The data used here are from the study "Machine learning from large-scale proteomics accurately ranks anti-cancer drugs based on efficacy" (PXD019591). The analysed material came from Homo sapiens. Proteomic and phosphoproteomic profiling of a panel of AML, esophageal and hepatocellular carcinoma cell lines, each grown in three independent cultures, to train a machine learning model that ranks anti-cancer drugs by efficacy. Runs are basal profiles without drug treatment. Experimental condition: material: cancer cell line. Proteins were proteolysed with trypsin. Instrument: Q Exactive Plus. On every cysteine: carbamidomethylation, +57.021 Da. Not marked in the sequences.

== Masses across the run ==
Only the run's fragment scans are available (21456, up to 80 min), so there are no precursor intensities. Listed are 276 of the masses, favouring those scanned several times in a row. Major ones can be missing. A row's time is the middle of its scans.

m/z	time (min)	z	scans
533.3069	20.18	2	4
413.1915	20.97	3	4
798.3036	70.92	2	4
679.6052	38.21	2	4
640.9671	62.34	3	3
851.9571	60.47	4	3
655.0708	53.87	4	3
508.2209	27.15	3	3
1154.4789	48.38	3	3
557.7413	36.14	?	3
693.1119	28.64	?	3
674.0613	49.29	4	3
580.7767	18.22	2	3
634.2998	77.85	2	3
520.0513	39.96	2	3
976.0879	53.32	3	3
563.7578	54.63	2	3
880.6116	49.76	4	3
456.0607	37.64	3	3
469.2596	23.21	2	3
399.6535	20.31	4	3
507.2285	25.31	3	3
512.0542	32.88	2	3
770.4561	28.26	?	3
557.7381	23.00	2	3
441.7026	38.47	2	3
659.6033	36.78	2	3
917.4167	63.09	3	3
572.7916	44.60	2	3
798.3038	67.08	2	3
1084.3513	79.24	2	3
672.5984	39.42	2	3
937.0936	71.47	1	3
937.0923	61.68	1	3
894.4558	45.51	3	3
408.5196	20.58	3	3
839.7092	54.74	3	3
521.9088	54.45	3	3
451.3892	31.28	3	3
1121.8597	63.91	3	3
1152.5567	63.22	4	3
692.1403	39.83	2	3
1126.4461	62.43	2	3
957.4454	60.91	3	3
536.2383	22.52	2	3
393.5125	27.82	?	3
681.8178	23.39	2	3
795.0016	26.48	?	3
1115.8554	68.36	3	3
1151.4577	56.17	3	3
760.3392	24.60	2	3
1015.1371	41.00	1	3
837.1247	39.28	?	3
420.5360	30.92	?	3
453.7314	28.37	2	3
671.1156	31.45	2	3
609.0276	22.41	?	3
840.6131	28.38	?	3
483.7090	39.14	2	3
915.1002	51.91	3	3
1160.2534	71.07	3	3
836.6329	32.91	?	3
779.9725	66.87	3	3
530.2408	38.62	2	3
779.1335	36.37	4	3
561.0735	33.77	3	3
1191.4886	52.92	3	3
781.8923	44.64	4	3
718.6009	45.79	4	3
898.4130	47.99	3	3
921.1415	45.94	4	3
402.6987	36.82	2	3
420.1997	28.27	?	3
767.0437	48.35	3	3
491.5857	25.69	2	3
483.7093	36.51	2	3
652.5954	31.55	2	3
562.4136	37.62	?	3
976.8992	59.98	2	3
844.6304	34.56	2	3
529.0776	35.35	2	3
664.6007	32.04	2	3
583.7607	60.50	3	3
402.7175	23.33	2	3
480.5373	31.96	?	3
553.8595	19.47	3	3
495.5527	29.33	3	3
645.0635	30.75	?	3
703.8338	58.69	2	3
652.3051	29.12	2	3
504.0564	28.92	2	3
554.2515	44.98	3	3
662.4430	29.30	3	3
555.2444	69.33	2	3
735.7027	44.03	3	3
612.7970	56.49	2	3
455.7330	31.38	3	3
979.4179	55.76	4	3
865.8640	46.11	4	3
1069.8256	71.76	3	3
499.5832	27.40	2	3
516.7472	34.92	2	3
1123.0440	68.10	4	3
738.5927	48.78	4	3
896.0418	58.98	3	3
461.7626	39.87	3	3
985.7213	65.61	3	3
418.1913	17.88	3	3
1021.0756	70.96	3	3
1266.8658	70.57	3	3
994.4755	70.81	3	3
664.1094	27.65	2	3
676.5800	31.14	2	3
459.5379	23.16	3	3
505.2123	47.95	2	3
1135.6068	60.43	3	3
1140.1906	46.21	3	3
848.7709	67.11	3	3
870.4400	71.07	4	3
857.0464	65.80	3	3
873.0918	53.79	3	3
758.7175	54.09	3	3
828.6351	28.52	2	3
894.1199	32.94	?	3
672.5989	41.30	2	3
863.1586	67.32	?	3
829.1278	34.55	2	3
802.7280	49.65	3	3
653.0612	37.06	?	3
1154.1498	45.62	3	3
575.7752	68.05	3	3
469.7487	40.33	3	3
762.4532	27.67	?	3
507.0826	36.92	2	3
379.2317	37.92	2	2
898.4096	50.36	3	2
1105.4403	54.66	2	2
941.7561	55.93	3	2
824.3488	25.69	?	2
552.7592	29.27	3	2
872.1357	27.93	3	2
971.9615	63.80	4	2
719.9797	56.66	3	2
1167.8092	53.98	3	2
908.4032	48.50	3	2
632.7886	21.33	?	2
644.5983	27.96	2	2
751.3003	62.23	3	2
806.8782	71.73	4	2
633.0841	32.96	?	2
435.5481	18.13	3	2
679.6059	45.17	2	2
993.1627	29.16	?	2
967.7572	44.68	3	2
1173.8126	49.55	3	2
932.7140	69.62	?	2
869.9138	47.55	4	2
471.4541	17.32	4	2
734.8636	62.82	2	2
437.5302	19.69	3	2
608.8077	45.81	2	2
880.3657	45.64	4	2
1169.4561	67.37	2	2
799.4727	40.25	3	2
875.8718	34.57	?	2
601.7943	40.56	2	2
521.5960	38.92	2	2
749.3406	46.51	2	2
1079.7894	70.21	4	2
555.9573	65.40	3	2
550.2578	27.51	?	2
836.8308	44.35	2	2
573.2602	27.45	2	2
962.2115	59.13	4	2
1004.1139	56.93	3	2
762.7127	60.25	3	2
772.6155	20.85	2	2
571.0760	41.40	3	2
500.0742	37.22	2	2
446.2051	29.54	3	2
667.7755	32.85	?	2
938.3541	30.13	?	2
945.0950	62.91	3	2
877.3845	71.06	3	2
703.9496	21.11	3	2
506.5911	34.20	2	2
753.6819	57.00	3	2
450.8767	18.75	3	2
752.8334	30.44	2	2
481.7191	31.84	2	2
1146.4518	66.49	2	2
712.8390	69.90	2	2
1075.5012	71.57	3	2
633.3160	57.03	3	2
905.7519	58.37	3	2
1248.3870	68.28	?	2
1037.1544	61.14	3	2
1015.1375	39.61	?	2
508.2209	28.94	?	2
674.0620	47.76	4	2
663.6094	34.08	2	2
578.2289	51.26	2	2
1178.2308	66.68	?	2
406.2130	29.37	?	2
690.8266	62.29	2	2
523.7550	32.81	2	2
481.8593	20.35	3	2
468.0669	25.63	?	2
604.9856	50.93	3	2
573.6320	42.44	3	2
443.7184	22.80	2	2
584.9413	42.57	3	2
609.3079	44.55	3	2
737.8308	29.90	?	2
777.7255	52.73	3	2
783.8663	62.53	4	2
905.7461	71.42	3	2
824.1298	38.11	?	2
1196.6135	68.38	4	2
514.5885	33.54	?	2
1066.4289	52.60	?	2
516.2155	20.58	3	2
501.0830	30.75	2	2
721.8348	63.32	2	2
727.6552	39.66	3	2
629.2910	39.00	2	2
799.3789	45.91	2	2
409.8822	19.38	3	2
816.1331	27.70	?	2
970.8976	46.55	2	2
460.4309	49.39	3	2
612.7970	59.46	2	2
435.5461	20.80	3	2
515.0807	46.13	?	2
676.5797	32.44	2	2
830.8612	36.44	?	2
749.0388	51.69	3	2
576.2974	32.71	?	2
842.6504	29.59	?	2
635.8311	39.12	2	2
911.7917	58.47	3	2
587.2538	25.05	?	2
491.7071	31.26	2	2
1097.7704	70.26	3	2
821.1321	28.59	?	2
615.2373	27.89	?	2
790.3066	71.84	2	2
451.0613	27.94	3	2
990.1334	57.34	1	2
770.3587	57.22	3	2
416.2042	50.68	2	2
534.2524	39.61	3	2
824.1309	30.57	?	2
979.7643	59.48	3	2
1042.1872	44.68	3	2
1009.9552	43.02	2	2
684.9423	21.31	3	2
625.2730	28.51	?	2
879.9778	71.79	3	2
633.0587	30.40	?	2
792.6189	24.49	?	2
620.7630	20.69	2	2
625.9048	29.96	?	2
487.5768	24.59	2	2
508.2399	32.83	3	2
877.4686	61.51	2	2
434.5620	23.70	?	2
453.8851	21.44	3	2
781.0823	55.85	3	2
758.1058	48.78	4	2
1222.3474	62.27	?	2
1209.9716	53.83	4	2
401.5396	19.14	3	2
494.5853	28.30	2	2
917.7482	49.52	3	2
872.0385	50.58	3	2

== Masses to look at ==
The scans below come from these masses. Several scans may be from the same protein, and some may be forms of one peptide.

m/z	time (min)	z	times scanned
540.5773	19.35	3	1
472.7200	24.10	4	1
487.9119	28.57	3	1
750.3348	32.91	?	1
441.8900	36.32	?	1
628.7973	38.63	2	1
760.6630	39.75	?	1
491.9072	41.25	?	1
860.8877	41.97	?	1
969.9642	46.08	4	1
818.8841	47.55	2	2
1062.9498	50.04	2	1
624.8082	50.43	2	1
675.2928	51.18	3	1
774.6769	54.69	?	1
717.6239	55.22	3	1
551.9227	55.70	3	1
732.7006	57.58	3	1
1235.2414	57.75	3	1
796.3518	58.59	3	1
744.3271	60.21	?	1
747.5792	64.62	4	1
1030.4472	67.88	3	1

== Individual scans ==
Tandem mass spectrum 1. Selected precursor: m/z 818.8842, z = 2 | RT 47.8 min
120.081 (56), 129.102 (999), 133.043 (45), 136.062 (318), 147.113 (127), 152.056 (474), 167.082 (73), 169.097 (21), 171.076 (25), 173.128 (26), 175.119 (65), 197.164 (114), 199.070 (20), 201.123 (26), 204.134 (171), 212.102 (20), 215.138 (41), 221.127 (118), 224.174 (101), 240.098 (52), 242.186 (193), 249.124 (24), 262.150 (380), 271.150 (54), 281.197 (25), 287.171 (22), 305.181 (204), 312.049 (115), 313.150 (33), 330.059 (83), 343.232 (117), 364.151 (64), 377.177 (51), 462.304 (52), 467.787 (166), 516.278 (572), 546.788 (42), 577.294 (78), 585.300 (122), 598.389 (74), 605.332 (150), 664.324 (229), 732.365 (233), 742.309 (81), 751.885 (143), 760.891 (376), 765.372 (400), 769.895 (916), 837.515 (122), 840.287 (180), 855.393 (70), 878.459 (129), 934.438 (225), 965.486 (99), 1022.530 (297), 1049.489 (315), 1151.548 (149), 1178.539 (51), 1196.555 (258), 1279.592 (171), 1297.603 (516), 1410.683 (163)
Labelled peaks:
y1-H2O 129.102
precursor-H3PO4^2 769.895
y5 516.278
y12-H3PO4 1297.603
y10-H3PO4 1049.489
y11-H3PO4 1196.555
y7-H3PO4 732.365
y3 305.181
b2 242.186
y2 204.134
y13-H3PO4 1410.683
b5 605.332
y1 147.113
y6-H3PO4 585.300
b3 343.232
b2-H2O 224.174
int(TFD) 364.151
imm F 120.081
int(PNT) 313.150
y3-H2O 287.171
Best candidate: KLTFDTTFS[Phospho]PNTGK (high)

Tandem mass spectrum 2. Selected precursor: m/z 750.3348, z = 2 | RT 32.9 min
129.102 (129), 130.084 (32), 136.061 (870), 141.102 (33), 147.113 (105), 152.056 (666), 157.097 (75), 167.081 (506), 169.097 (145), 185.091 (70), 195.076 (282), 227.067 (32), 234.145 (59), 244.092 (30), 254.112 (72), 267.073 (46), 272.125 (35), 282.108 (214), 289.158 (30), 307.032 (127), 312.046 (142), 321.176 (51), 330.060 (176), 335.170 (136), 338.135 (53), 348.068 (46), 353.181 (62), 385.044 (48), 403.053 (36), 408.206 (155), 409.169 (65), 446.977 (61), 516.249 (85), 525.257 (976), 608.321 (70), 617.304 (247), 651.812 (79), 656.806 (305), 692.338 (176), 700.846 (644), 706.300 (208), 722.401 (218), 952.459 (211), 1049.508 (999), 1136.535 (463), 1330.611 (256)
Labelled peaks:
y10 1049.508
y10^2 525.257
y11 1136.535
y12^2 617.304
y9 952.459
y4 408.206
b2-H3PO4 169.097
y1-H2O 129.102
y1 147.113
y10-H2O^2 516.249
y13-H3PO4^2 651.812
int(SPS-H2O) 254.112
y6 608.321
b4-H3PO4 353.181
y2 234.145
y3 321.176
b2 267.073
int(SPS) 272.125
y1-NH3 130.084
Best candidate: VS[Phospho]PSPSQESLSSSK (high)

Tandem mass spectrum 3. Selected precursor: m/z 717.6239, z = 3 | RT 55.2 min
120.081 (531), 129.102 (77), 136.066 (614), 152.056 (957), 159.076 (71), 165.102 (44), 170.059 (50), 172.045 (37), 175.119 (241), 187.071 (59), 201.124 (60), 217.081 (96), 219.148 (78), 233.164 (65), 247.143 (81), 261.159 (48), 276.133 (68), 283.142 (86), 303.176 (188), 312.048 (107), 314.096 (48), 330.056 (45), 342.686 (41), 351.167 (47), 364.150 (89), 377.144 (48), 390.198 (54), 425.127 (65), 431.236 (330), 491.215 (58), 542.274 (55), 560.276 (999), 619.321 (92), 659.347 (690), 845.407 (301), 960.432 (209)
Labelled peaks:
y4 560.276
y5 659.347
imm F 120.081
y3 431.236
y7 845.407
y1 175.119
y8 960.432
y2 303.176
int(SE) 217.081
int(SEF) 364.150
b2 159.076
int(FL-CO) 233.164
int(GE) 187.071
int(EFL) 390.198
b4 377.144
int(FL) 261.159
Best candidate: ASMSEFLES[Phospho]EDGEVEQQR (medium); or ASMS[Phospho]EFLESEDGEVEQQR (very low)
Same sequence; the site is what is uncertain.

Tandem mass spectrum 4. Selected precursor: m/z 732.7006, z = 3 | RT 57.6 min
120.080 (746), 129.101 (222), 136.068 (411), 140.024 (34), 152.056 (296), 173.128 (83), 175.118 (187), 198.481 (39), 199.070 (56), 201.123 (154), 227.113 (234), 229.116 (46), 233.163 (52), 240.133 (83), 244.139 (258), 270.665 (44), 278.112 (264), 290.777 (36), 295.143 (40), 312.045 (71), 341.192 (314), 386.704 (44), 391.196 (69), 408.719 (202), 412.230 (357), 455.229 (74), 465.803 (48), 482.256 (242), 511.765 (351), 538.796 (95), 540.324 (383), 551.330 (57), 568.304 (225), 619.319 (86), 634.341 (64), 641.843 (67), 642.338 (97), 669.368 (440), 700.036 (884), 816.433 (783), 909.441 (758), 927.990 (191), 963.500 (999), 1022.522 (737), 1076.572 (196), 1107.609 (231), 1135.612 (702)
Labelled peaks:
y8-H3PO4 963.500
precursor-H3PO4^3 700.036
y7-H3PO4 816.433
b8 909.441
imm F 120.080
b9 1022.522
b10 1135.612
y6-H3PO4 669.368
y5-H3PO4 540.324
y4-H3PO4 412.230
b9^2 511.765
b3 341.192
b2 244.139
y8-H3PO4^2 482.256
b2-NH3 227.113
a10 1107.609
b10^2 568.304
y7-H3PO4^2 408.719
y9-H3PO4 1076.572
b16^2 927.990
y1 175.118
int(DL-CO) 201.123
y9-H3PO4^2 538.796
b8^2 455.229
b11^2 641.843
b5 551.330
int(DL) 229.116
y5-H3PO4^2 270.665
int(FF) 295.143
Best candidate: SRPPLQDDLLFFEKAPS[Phospho]R (high)

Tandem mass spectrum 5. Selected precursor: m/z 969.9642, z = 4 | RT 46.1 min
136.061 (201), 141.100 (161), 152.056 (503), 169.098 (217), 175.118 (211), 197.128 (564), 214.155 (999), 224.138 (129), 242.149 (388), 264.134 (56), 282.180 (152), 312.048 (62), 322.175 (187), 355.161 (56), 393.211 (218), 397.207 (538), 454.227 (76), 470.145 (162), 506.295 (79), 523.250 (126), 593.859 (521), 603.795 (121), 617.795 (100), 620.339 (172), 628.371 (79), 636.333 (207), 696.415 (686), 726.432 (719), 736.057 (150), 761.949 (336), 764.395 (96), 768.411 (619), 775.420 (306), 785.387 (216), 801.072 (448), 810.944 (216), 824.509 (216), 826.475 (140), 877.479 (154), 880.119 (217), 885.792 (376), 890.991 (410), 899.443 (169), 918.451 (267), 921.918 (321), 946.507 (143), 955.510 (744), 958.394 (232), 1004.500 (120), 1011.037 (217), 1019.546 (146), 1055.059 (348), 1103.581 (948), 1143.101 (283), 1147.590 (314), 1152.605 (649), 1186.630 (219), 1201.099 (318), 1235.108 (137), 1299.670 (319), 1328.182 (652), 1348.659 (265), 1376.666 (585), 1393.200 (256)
Labelled peaks:
a2 214.155
y20-H3PO4^2 1103.581
y17-H3PO4^2 955.510
y13-H3PO4^2 726.432
y6 696.415
int(PV) 197.128
int(PALD) 397.207
y10^2 593.859
y21^3 801.072
y16-H3PO4^2 890.991
b2 242.149
y19-H3PO4^2 1055.059
y14-H3PO4^2 761.949
y21^2 1201.099
y13^2 775.420
y24-H3PO4^2 1348.659
b4-NH3 393.211
int(PA) 169.098
y14^2 810.944
y7 824.509
y1 175.118
b3-NH3 322.175
b6-H2O 620.339
int(PA-CO) 141.100
b9-H2O 877.479
int(LPA) 282.180
y18-H3PO4^2 1019.546
y15-H3PO4^2 826.475
b2-H2O 224.138
int(PPAQE) 523.250
y17^2 1004.500
b8-H2O 764.395
y11-H3PO4^2 628.371
b5-NH3 506.295
int(PALDG) 454.227
Best candidate: QLPALDGSLMGPES[Phospho]PPAQEEEAPVS[Phospho]PHKKPAPQKR (fairly high)

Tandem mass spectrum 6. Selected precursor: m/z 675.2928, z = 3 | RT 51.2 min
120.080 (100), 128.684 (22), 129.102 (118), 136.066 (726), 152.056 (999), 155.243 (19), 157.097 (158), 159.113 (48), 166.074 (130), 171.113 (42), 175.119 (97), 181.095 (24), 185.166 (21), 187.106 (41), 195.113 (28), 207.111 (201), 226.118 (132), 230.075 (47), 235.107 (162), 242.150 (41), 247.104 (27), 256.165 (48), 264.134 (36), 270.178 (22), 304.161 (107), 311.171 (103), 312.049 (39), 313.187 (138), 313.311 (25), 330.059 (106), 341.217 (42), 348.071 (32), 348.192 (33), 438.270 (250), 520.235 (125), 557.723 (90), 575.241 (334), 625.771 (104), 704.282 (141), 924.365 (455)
Labelled peaks:
y8-H3PO4 924.365
y10-H3PO4^2 575.241
a2 207.111
b2 235.107
y6-H3PO4 704.282
y4 520.235
y2 304.161
y11-H3PO4^2 625.771
y1 175.119
b3 348.192
Best candidate: AYLQSITPQGYS[Phospho]DSEER (fairly high)

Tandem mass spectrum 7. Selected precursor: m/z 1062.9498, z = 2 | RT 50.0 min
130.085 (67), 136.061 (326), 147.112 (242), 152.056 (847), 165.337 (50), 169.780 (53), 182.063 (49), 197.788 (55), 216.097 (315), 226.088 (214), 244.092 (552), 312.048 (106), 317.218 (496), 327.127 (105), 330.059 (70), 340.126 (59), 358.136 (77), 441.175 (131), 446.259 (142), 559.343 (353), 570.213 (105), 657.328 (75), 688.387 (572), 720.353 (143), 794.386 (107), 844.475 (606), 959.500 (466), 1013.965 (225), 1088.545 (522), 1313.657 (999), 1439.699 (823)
Labelled peaks:
y12 1313.657
y14-H3PO4 1439.699
y8 844.475
y6 688.387
b2 244.092
y10 1088.545
y3 317.218
y9 959.500
y5 559.343
a2 216.097
y1 147.112
precursor-H3PO4^2 1013.965
y14-H3PO4^2 720.353
y4 446.259
b4-H2O 441.175
b5-H2O 570.213
b3 358.136
y12^2 657.328
y1-NH3 130.085
b3-H2O 340.126
Best candidate: NENTEGS[Phospho]PQEDGVELEGLK (high)

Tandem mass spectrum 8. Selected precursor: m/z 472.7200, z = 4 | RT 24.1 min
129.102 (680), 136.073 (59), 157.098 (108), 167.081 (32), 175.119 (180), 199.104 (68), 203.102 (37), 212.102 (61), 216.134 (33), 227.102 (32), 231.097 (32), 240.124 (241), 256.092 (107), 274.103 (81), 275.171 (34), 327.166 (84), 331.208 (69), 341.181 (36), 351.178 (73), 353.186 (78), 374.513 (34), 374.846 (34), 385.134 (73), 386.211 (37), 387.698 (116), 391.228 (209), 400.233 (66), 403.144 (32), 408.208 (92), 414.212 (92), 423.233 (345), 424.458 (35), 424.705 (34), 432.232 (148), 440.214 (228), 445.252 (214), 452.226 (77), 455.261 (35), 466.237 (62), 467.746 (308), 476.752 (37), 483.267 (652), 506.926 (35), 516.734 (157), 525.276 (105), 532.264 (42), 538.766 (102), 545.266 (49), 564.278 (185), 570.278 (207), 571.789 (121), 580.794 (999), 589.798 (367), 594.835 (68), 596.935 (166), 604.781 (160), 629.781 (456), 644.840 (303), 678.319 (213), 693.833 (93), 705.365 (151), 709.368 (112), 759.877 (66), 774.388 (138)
Labelled peaks:
y10-H3PO4^2 580.794
a2 129.102
y4 483.267
y10^2 629.781
y8-H3PO4^2 467.746
y11-H3PO4^2 644.840
y1 175.119
y15^3 596.935
y8^2 516.734
y12-H3PO4^2 709.368
b2 157.098
int(GDT-H2O) 256.092
y11^2 693.833
int(GDT) 274.103
y4-NH3 466.237
int(PN) 212.102
y9-H3PO4^2 532.264
int(TE-CO) 203.102
y3 386.211
int(GDTE) 403.144
int(TE) 231.097
int(PE) 227.102
Best candidate: VGDTEKPEPERS[Phospho]PPNR (high)

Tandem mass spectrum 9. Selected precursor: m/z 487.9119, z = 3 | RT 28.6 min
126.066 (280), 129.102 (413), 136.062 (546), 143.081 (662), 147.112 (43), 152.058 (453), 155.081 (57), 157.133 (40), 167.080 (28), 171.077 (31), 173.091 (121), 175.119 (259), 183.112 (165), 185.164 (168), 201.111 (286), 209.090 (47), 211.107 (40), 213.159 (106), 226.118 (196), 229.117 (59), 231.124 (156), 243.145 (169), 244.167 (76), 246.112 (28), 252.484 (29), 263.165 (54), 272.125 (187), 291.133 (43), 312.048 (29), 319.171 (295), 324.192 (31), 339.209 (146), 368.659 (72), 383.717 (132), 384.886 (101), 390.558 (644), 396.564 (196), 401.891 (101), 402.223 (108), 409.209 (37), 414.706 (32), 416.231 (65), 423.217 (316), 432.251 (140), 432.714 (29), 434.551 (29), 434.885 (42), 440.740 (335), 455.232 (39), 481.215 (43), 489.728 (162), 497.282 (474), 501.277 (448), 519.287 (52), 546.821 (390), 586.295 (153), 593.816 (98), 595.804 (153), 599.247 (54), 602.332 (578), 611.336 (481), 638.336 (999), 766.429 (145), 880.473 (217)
Labelled peaks:
y6-H3PO4 638.336
b2 143.081
y11-H3PO4^2 611.336
y9-H3PO4^2 497.282
y5-H3PO4 501.277
y10-H3PO4^2 546.821
y8-H3PO4^2 440.740
y3 319.171
y1 175.119
y8-H3PO4 880.473
b3 272.125
int(NK) 243.145
int(VL-CO) 185.164
y8^2 489.728
y10^2 595.804
y7-H3PO4 766.429
y4 432.251
y7-H3PO4^2 383.717
int(VL) 213.159
y6^2 368.659
int(EV) 229.117
y5 599.247
y8-NH3^2 481.215
int(EV-H2O) 211.107
Best candidate: AAEVLNKHS[Phospho]LSGR (high)

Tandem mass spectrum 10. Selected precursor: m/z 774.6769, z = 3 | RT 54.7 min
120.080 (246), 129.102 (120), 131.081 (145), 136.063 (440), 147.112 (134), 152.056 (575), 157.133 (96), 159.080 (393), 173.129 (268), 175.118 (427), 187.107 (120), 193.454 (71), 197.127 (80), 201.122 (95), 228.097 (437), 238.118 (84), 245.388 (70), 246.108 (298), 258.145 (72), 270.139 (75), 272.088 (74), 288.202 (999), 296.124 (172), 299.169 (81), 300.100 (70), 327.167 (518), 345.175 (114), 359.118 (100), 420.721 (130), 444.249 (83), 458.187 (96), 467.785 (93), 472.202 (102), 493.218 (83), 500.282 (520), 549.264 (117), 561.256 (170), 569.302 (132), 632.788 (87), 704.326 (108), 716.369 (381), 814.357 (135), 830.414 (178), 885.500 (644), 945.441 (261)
Labelled peaks:
y2 288.202
y4 500.282
b4-H2O 327.167
b3-H2O 228.097
y1 175.118
b2 159.080
y6-H3PO4 716.369
b3 246.108
int(SI-CO) 173.129
y8-H3PO4 945.441
imm F 120.080
y7-H3PO4 830.414
a2 131.081
y6 814.357
y5-H3PO4 569.302
int(SV) 187.107
b4 345.175
int(SI) 201.122
b5 444.249
int(ASV) 258.145
Best candidate: SASVVSSDSISTSADNFS[Phospho]PDLR (high)

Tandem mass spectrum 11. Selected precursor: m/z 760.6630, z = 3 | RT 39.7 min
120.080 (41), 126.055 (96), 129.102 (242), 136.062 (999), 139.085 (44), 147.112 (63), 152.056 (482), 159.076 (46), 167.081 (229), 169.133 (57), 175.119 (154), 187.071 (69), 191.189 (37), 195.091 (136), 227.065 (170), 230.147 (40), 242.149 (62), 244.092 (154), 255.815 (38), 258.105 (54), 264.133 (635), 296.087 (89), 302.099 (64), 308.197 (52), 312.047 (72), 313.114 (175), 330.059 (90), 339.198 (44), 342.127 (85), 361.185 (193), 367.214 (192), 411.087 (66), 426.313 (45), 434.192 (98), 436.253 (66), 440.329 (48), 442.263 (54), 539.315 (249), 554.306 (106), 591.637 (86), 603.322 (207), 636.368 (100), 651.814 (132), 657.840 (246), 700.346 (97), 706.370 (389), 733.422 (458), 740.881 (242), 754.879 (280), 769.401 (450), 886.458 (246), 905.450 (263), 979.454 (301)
Labelled peaks:
y7 733.422
y13^2 706.370
y5 539.315
y12^2 657.840
y17-H3PO4^2 886.458
y1-H2O 129.102
y14-H3PO4^2 740.881
y7^2 367.214
b3-H3PO4 313.114
b2-NH3 227.065
b2 244.092
y6 636.368
b3 411.087
y1 147.112
y4 442.263
y2-H2O 230.147
Best candidate: DQS[Phospho]PPPS[Phospho]PPPSYHPPPPPTK (high)

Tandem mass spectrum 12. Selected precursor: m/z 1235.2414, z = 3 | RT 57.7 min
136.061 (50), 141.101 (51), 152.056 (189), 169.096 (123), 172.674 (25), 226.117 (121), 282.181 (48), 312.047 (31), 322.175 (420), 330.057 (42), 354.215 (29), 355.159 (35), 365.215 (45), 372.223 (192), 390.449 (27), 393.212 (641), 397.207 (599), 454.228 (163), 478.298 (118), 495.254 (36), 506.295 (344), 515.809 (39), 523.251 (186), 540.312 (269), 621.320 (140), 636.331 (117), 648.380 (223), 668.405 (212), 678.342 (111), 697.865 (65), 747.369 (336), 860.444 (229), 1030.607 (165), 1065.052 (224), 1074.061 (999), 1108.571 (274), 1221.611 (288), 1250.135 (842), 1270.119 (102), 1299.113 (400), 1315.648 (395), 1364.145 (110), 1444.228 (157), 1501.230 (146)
Labelled peaks:
y20-H3PO4^2 1074.061
b4 393.212
int(PALD) 397.207
b3 322.175
y24-H3PO4^2 1299.113
b5 506.295
b8-H2O 747.369
y5 540.312
b9-H2O 860.444
y12-H3PO4^2 648.380
y6 668.405
y3 372.223
int(PPAQE) 523.251
y9 1030.607
int(PALDG) 454.228
b6 621.320
int(PA) 169.096
int(PQ) 226.117
a5 478.298
b7 678.342
int(PA-CO) 141.101
int(LPA) 282.181
a4 365.215
y9^2 515.809
Best candidate: [Gln->pyro-Glu]-QLPALDGSLMGPES[Phospho]PPAQEEEAPVS[Phospho]PHKKPAPQK (fairly high)

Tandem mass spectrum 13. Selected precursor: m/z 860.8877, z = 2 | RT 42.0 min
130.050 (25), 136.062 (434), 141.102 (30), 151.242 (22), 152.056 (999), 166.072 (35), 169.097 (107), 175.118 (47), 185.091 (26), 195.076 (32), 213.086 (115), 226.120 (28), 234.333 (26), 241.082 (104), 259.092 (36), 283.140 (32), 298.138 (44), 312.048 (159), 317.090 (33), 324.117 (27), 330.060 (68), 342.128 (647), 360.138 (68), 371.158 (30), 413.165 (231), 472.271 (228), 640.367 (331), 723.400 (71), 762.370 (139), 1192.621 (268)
Labelled peaks:
b3-H2O 342.128
y6 640.367
y12-H3PO4 1192.621
b4-H2O 413.165
y4 472.271
int(AP) 169.097
b2-H2O 241.082
y7-H3PO4 723.400
b3 360.138
int(PAE) 298.138
b2 259.092
int(AP-CO) 141.102
b1 130.050
Best candidate: [Acetyl]-SETAPAETAT[Phospho]PAPVEK (fairly high)

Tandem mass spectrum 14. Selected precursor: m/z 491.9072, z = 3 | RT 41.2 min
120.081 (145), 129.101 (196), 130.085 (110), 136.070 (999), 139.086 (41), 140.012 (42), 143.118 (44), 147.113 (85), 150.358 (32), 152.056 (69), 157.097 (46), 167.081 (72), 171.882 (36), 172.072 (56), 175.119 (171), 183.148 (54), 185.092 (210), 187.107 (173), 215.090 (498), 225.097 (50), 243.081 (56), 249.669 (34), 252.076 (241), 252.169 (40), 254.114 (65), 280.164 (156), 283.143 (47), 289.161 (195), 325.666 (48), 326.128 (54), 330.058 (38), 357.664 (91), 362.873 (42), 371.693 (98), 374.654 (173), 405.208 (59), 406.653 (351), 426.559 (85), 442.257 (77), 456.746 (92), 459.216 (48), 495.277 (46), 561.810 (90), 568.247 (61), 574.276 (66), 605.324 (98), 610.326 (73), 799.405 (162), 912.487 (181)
Labelled peaks:
b2 185.092
y1-H2O 129.101
y9 912.487
y8 799.405
y1-NH3 130.085
y6 605.324
y7^2 371.693
y9^2 456.746
y11^2 561.810
y1 147.113
b2-H2O 167.081
b3-H3PO4 254.114
y4 405.208
a2 157.097
Best candidate: SPS[Phospho]PLLGHSLGNSK (medium); or S[Phospho]PSPLLGHSLGNSK (very low)
Same sequence; the site is what is uncertain.

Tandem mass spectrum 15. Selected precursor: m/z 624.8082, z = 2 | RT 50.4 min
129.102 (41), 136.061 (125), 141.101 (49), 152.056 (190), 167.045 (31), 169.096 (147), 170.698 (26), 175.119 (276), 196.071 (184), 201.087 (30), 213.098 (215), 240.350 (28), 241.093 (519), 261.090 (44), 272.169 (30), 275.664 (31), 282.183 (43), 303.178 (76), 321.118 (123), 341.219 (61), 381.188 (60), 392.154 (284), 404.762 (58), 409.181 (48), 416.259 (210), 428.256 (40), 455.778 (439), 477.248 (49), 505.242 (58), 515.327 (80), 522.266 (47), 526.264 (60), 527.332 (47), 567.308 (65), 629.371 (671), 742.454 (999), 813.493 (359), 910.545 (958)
Labelled peaks:
y6 742.454
y8 910.545
y5 629.371
b3-H3PO4 241.093
y8^2 455.778
y7 813.493
y1 175.119
y3 416.259
int(PA) 169.096
y4 515.327
y2 303.178
int(VLQ) 341.219
int(PA-CO) 141.101
b5-H3PO4 409.181
b6-H3PO4 522.266
int(PAL) 282.183
Best candidate: GS[Phospho]NPALNVLQR (high)

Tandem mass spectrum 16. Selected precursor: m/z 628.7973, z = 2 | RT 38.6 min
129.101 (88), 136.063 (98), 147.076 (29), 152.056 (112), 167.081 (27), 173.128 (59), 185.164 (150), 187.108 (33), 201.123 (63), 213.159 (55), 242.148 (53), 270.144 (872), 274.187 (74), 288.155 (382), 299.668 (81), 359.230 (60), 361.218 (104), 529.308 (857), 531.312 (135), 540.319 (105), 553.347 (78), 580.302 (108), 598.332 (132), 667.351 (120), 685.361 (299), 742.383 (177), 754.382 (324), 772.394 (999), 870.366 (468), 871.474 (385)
Labelled peaks:
y8-H3PO4 772.394
b3-H2O 270.144
y5 529.308
y8 870.366
b3 288.155
y7-H3PO4 685.361
int(LV-CO) 185.164
y6-H3PO4 598.332
y3 361.218
y6-H3PO4^2 299.668
y2 274.187
int(SL) 201.123
int(SL-CO) 173.128
int(LV) 213.159
int(VS) 187.108
a2 147.076
Best candidate: SSLVSSS[Phospho]PASVR (high)

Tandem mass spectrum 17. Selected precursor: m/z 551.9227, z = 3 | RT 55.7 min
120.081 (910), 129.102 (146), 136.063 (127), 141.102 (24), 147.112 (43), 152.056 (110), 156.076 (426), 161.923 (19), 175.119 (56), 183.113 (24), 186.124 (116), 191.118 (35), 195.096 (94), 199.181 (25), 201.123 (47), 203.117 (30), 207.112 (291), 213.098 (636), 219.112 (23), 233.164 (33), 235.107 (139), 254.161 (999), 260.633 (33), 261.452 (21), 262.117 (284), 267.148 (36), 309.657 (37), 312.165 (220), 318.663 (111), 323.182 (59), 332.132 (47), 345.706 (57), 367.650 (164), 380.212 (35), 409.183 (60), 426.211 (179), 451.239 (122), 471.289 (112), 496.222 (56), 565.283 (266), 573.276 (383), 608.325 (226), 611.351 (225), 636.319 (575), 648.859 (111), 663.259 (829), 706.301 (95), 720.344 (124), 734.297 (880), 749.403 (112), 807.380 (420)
Labelled peaks:
b2 254.161
imm F 120.081
b6 734.297
b5 663.259
y2 213.098
b6-H3PO4 636.319
y1 156.076
y7 807.380
y5 573.276
int(SF-CO) 207.112
int(FN) 262.117
b5-H3PO4 565.283
y3 312.165
y4 426.211
b6^2 367.650
int(SF) 235.107
y6 720.344
b4-H3PO4 451.239
b7-H3PO4 749.403
b6-H3PO4^2 318.663
a6 706.301
y4-NH3 409.183
b3-H3PO4 323.182
int(SFFN) 496.222
b5^2 332.132
int(IS) 201.123
int(IS-H2O) 183.113
Best candidate: RPS[Phospho]QNAISFFNVGH (high)

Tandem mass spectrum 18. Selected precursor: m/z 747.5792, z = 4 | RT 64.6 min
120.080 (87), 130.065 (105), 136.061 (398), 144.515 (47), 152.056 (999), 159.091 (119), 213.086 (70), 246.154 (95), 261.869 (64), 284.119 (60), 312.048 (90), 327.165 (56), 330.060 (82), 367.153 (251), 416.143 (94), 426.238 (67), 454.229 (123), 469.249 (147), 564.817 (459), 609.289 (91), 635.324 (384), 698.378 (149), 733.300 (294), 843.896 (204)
Labelled peaks:
y7-H3PO4 733.300
y7-H3PO4^2 367.153
b17^2 843.896
y5-H3PO4 469.249
b5 454.229
imm W 159.091
y2 246.154
y7^2 416.143
y5^2 284.119
Best candidate: AGPDLPSLPSHALEDEGWAAAAPS[Phospho]PGS[Phospho]AR (low)

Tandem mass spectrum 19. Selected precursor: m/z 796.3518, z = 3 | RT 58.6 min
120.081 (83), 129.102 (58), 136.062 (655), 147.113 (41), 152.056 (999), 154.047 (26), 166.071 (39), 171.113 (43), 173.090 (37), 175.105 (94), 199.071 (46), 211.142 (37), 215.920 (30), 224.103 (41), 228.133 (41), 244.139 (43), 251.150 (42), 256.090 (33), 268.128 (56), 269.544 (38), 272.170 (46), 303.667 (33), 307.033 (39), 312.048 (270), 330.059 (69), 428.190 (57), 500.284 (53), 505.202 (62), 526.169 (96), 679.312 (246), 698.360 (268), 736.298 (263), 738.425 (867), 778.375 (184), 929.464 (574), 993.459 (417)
Labelled peaks:
y9-CH4SO 929.464
y9 993.459
b6 736.298
y5 679.312
y6 778.375
b4 526.169
b9^2 505.202
b4-H3PO4 428.190
y4-CH4SO 500.284
b2 244.139
Best candidate: RSS[Phospho]DPLGDTASNLGSAVDELM[Oxidation]R (medium); or RS[Phospho]SDPLGDTASNLGSAVDELM[Oxidation]R (very low)
Same sequence; the site is what is uncertain.

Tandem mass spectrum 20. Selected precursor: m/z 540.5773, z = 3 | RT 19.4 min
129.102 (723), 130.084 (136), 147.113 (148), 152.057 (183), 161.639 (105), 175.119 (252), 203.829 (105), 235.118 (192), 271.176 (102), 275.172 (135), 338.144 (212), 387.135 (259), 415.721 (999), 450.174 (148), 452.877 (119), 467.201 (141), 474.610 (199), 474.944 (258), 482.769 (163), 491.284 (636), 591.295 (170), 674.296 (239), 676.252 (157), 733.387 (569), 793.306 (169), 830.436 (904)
Labelled peaks:
y8^2 415.721
y8 830.436
y1-H2O 129.102
y7 733.387
b6-NH3^2 387.135
b5 676.252
y1 147.113
b4-H3PO4 450.174
y1-NH3 130.084
y2 275.172
Best candidate: HQS[Phospho]DKNPGSSNLQK (fairly high)

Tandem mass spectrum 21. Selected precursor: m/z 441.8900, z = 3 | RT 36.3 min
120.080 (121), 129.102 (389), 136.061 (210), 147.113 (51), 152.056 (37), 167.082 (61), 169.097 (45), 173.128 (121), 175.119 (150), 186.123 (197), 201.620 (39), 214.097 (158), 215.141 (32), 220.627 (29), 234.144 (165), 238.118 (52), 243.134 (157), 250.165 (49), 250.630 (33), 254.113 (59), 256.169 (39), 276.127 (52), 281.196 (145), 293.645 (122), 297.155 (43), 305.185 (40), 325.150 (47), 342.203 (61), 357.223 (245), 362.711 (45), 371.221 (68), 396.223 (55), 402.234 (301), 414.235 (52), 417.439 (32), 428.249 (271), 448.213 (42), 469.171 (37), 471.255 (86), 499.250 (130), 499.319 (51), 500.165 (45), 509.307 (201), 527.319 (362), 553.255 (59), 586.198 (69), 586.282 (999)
Labelled peaks:
y6-H3PO4 586.282
y1-H2O 129.102
b5 527.319
y4 402.234
b4 428.249
b5-H2O 509.307
b2 186.123
y2 234.144
int(IE) 243.134
b3-H2O 281.196
y6-H3PO4^2 293.645
y5-H3PO4 471.255
int(IEV) 342.203
y1 147.113
a5 499.319
b2-NH3 169.097
y3 305.185
y4^2 201.620
Best candidate: GKIEVLDS[Phospho]PASK (high)

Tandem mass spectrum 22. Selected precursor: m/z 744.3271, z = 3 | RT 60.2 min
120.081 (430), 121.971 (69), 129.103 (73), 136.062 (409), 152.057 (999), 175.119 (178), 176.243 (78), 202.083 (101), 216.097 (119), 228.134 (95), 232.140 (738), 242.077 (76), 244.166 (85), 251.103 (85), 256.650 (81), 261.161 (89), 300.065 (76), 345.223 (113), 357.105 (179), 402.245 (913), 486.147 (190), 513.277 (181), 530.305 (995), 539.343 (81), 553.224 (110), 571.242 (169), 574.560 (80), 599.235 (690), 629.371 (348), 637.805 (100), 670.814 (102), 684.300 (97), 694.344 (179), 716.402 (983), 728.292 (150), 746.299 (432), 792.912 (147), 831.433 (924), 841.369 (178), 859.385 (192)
Labelled peaks:
y5 530.305
y7 716.402
y8 831.433
y4 402.245
y2 232.140
b6-H3PO4 599.235
b7-H3PO4 746.299
imm F 120.081
y6 629.371
b8-H3PO4 859.385
b5-H3PO4 486.147
y5-NH3 513.277
y14^2 694.344
b4-H3PO4 357.105
y1 175.119
y3 345.223
int(SN) 202.083
y13^2 637.805
int(VQ) 228.134
int(LF) 261.161
b3-H3PO4 242.077
Best candidate: GS[Phospho]DDELFLGGSNQDSVQGLGR (high)

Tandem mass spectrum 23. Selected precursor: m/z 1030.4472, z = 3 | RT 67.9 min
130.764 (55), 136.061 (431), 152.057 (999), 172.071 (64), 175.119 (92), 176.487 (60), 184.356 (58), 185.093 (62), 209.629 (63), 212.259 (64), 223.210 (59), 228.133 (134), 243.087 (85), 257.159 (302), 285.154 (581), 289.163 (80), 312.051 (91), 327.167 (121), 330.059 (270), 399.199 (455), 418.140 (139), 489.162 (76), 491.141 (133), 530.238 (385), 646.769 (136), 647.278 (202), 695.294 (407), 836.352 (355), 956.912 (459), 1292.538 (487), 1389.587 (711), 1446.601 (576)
Labelled peaks: no assignments
Best candidate: no peptide assigned

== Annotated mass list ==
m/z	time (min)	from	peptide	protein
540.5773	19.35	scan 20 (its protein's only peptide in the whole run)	HQS[Phospho]DKNPGSSNLQK	NFX1 (rests on one peptide)
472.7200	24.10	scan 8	VGDTEKPEPERS[Phospho]PPNR	C9orf78
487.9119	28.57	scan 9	AAEVLNKHS[Phospho]LSGR	HNRNPM
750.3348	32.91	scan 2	VS[Phospho]PSPSQESLSSSK	WDR44
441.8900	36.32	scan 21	GKIEVLDS[Phospho]PASK	NOPCHAP1
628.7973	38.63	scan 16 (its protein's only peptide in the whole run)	SSLVSSS[Phospho]PASVR	LCA5 (rests on one peptide)
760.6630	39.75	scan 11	DQS[Phospho]PPPS[Phospho]PPPSYHPPPPPTK	NHSL3
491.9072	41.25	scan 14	SPS[Phospho]PLLGHSLGNSK (site uncertain)	MAST4
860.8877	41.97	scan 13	[Acetyl]-SETAPAETAT[Phospho]PAPVEK	H1-5
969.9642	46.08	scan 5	QLPALDGSLMGPES[Phospho]PPAQEEEAPVS[Phospho]PHKKPAPQKR	KRI1
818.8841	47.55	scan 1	KLTFDTTFS[Phospho]PNTGK	VDAC2
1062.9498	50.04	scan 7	NENTEGS[Phospho]PQEDGVELEGLK	TOP2A
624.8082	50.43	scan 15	GS[Phospho]NPALNVLQR	TRIP12
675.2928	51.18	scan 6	AYLQSITPQGYS[Phospho]DSEER	ZEB2
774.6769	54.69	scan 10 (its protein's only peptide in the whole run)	SASVVSSDSISTSADNFS[Phospho]PDLR	MTMR2 (rests on one peptide)
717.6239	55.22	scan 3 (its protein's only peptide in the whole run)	ASMSEFLES[Phospho]EDGEVEQQR (site uncertain)	SUZ12 (rests on one peptide)
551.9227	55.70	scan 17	RPS[Phospho]QNAISFFNVGH	OSBPL11
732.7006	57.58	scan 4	SRPPLQDDLLFFEKAPS[Phospho]R	MTFR1
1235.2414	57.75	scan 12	[Gln->pyro-Glu]-QLPALDGSLMGPES[Phospho]PPAQEEEAPVS[Phospho]PHKKPAPQK	KRI1
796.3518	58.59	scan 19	RSS[Phospho]DPLGDTASNLGSAVDELM[Oxidation]R (site uncertain)	HUWE1
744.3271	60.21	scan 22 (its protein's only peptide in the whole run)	GS[Phospho]DDELFLGGSNQDSVQGLGR	HIC2 (rests on one peptide)
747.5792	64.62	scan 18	AGPDLPSLPSHALEDEGWAAAAPS[Phospho]PGS[Phospho]AR (uncertain)	CDC42EP4, if the peptide is right
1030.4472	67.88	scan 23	unlabelled	-

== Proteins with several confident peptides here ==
- Scans 5 and 12: 2 peptides of Protein KRI1 homolog (KRI1, Q8N9T8). These scans cover residues 615-649 of its 703 residues.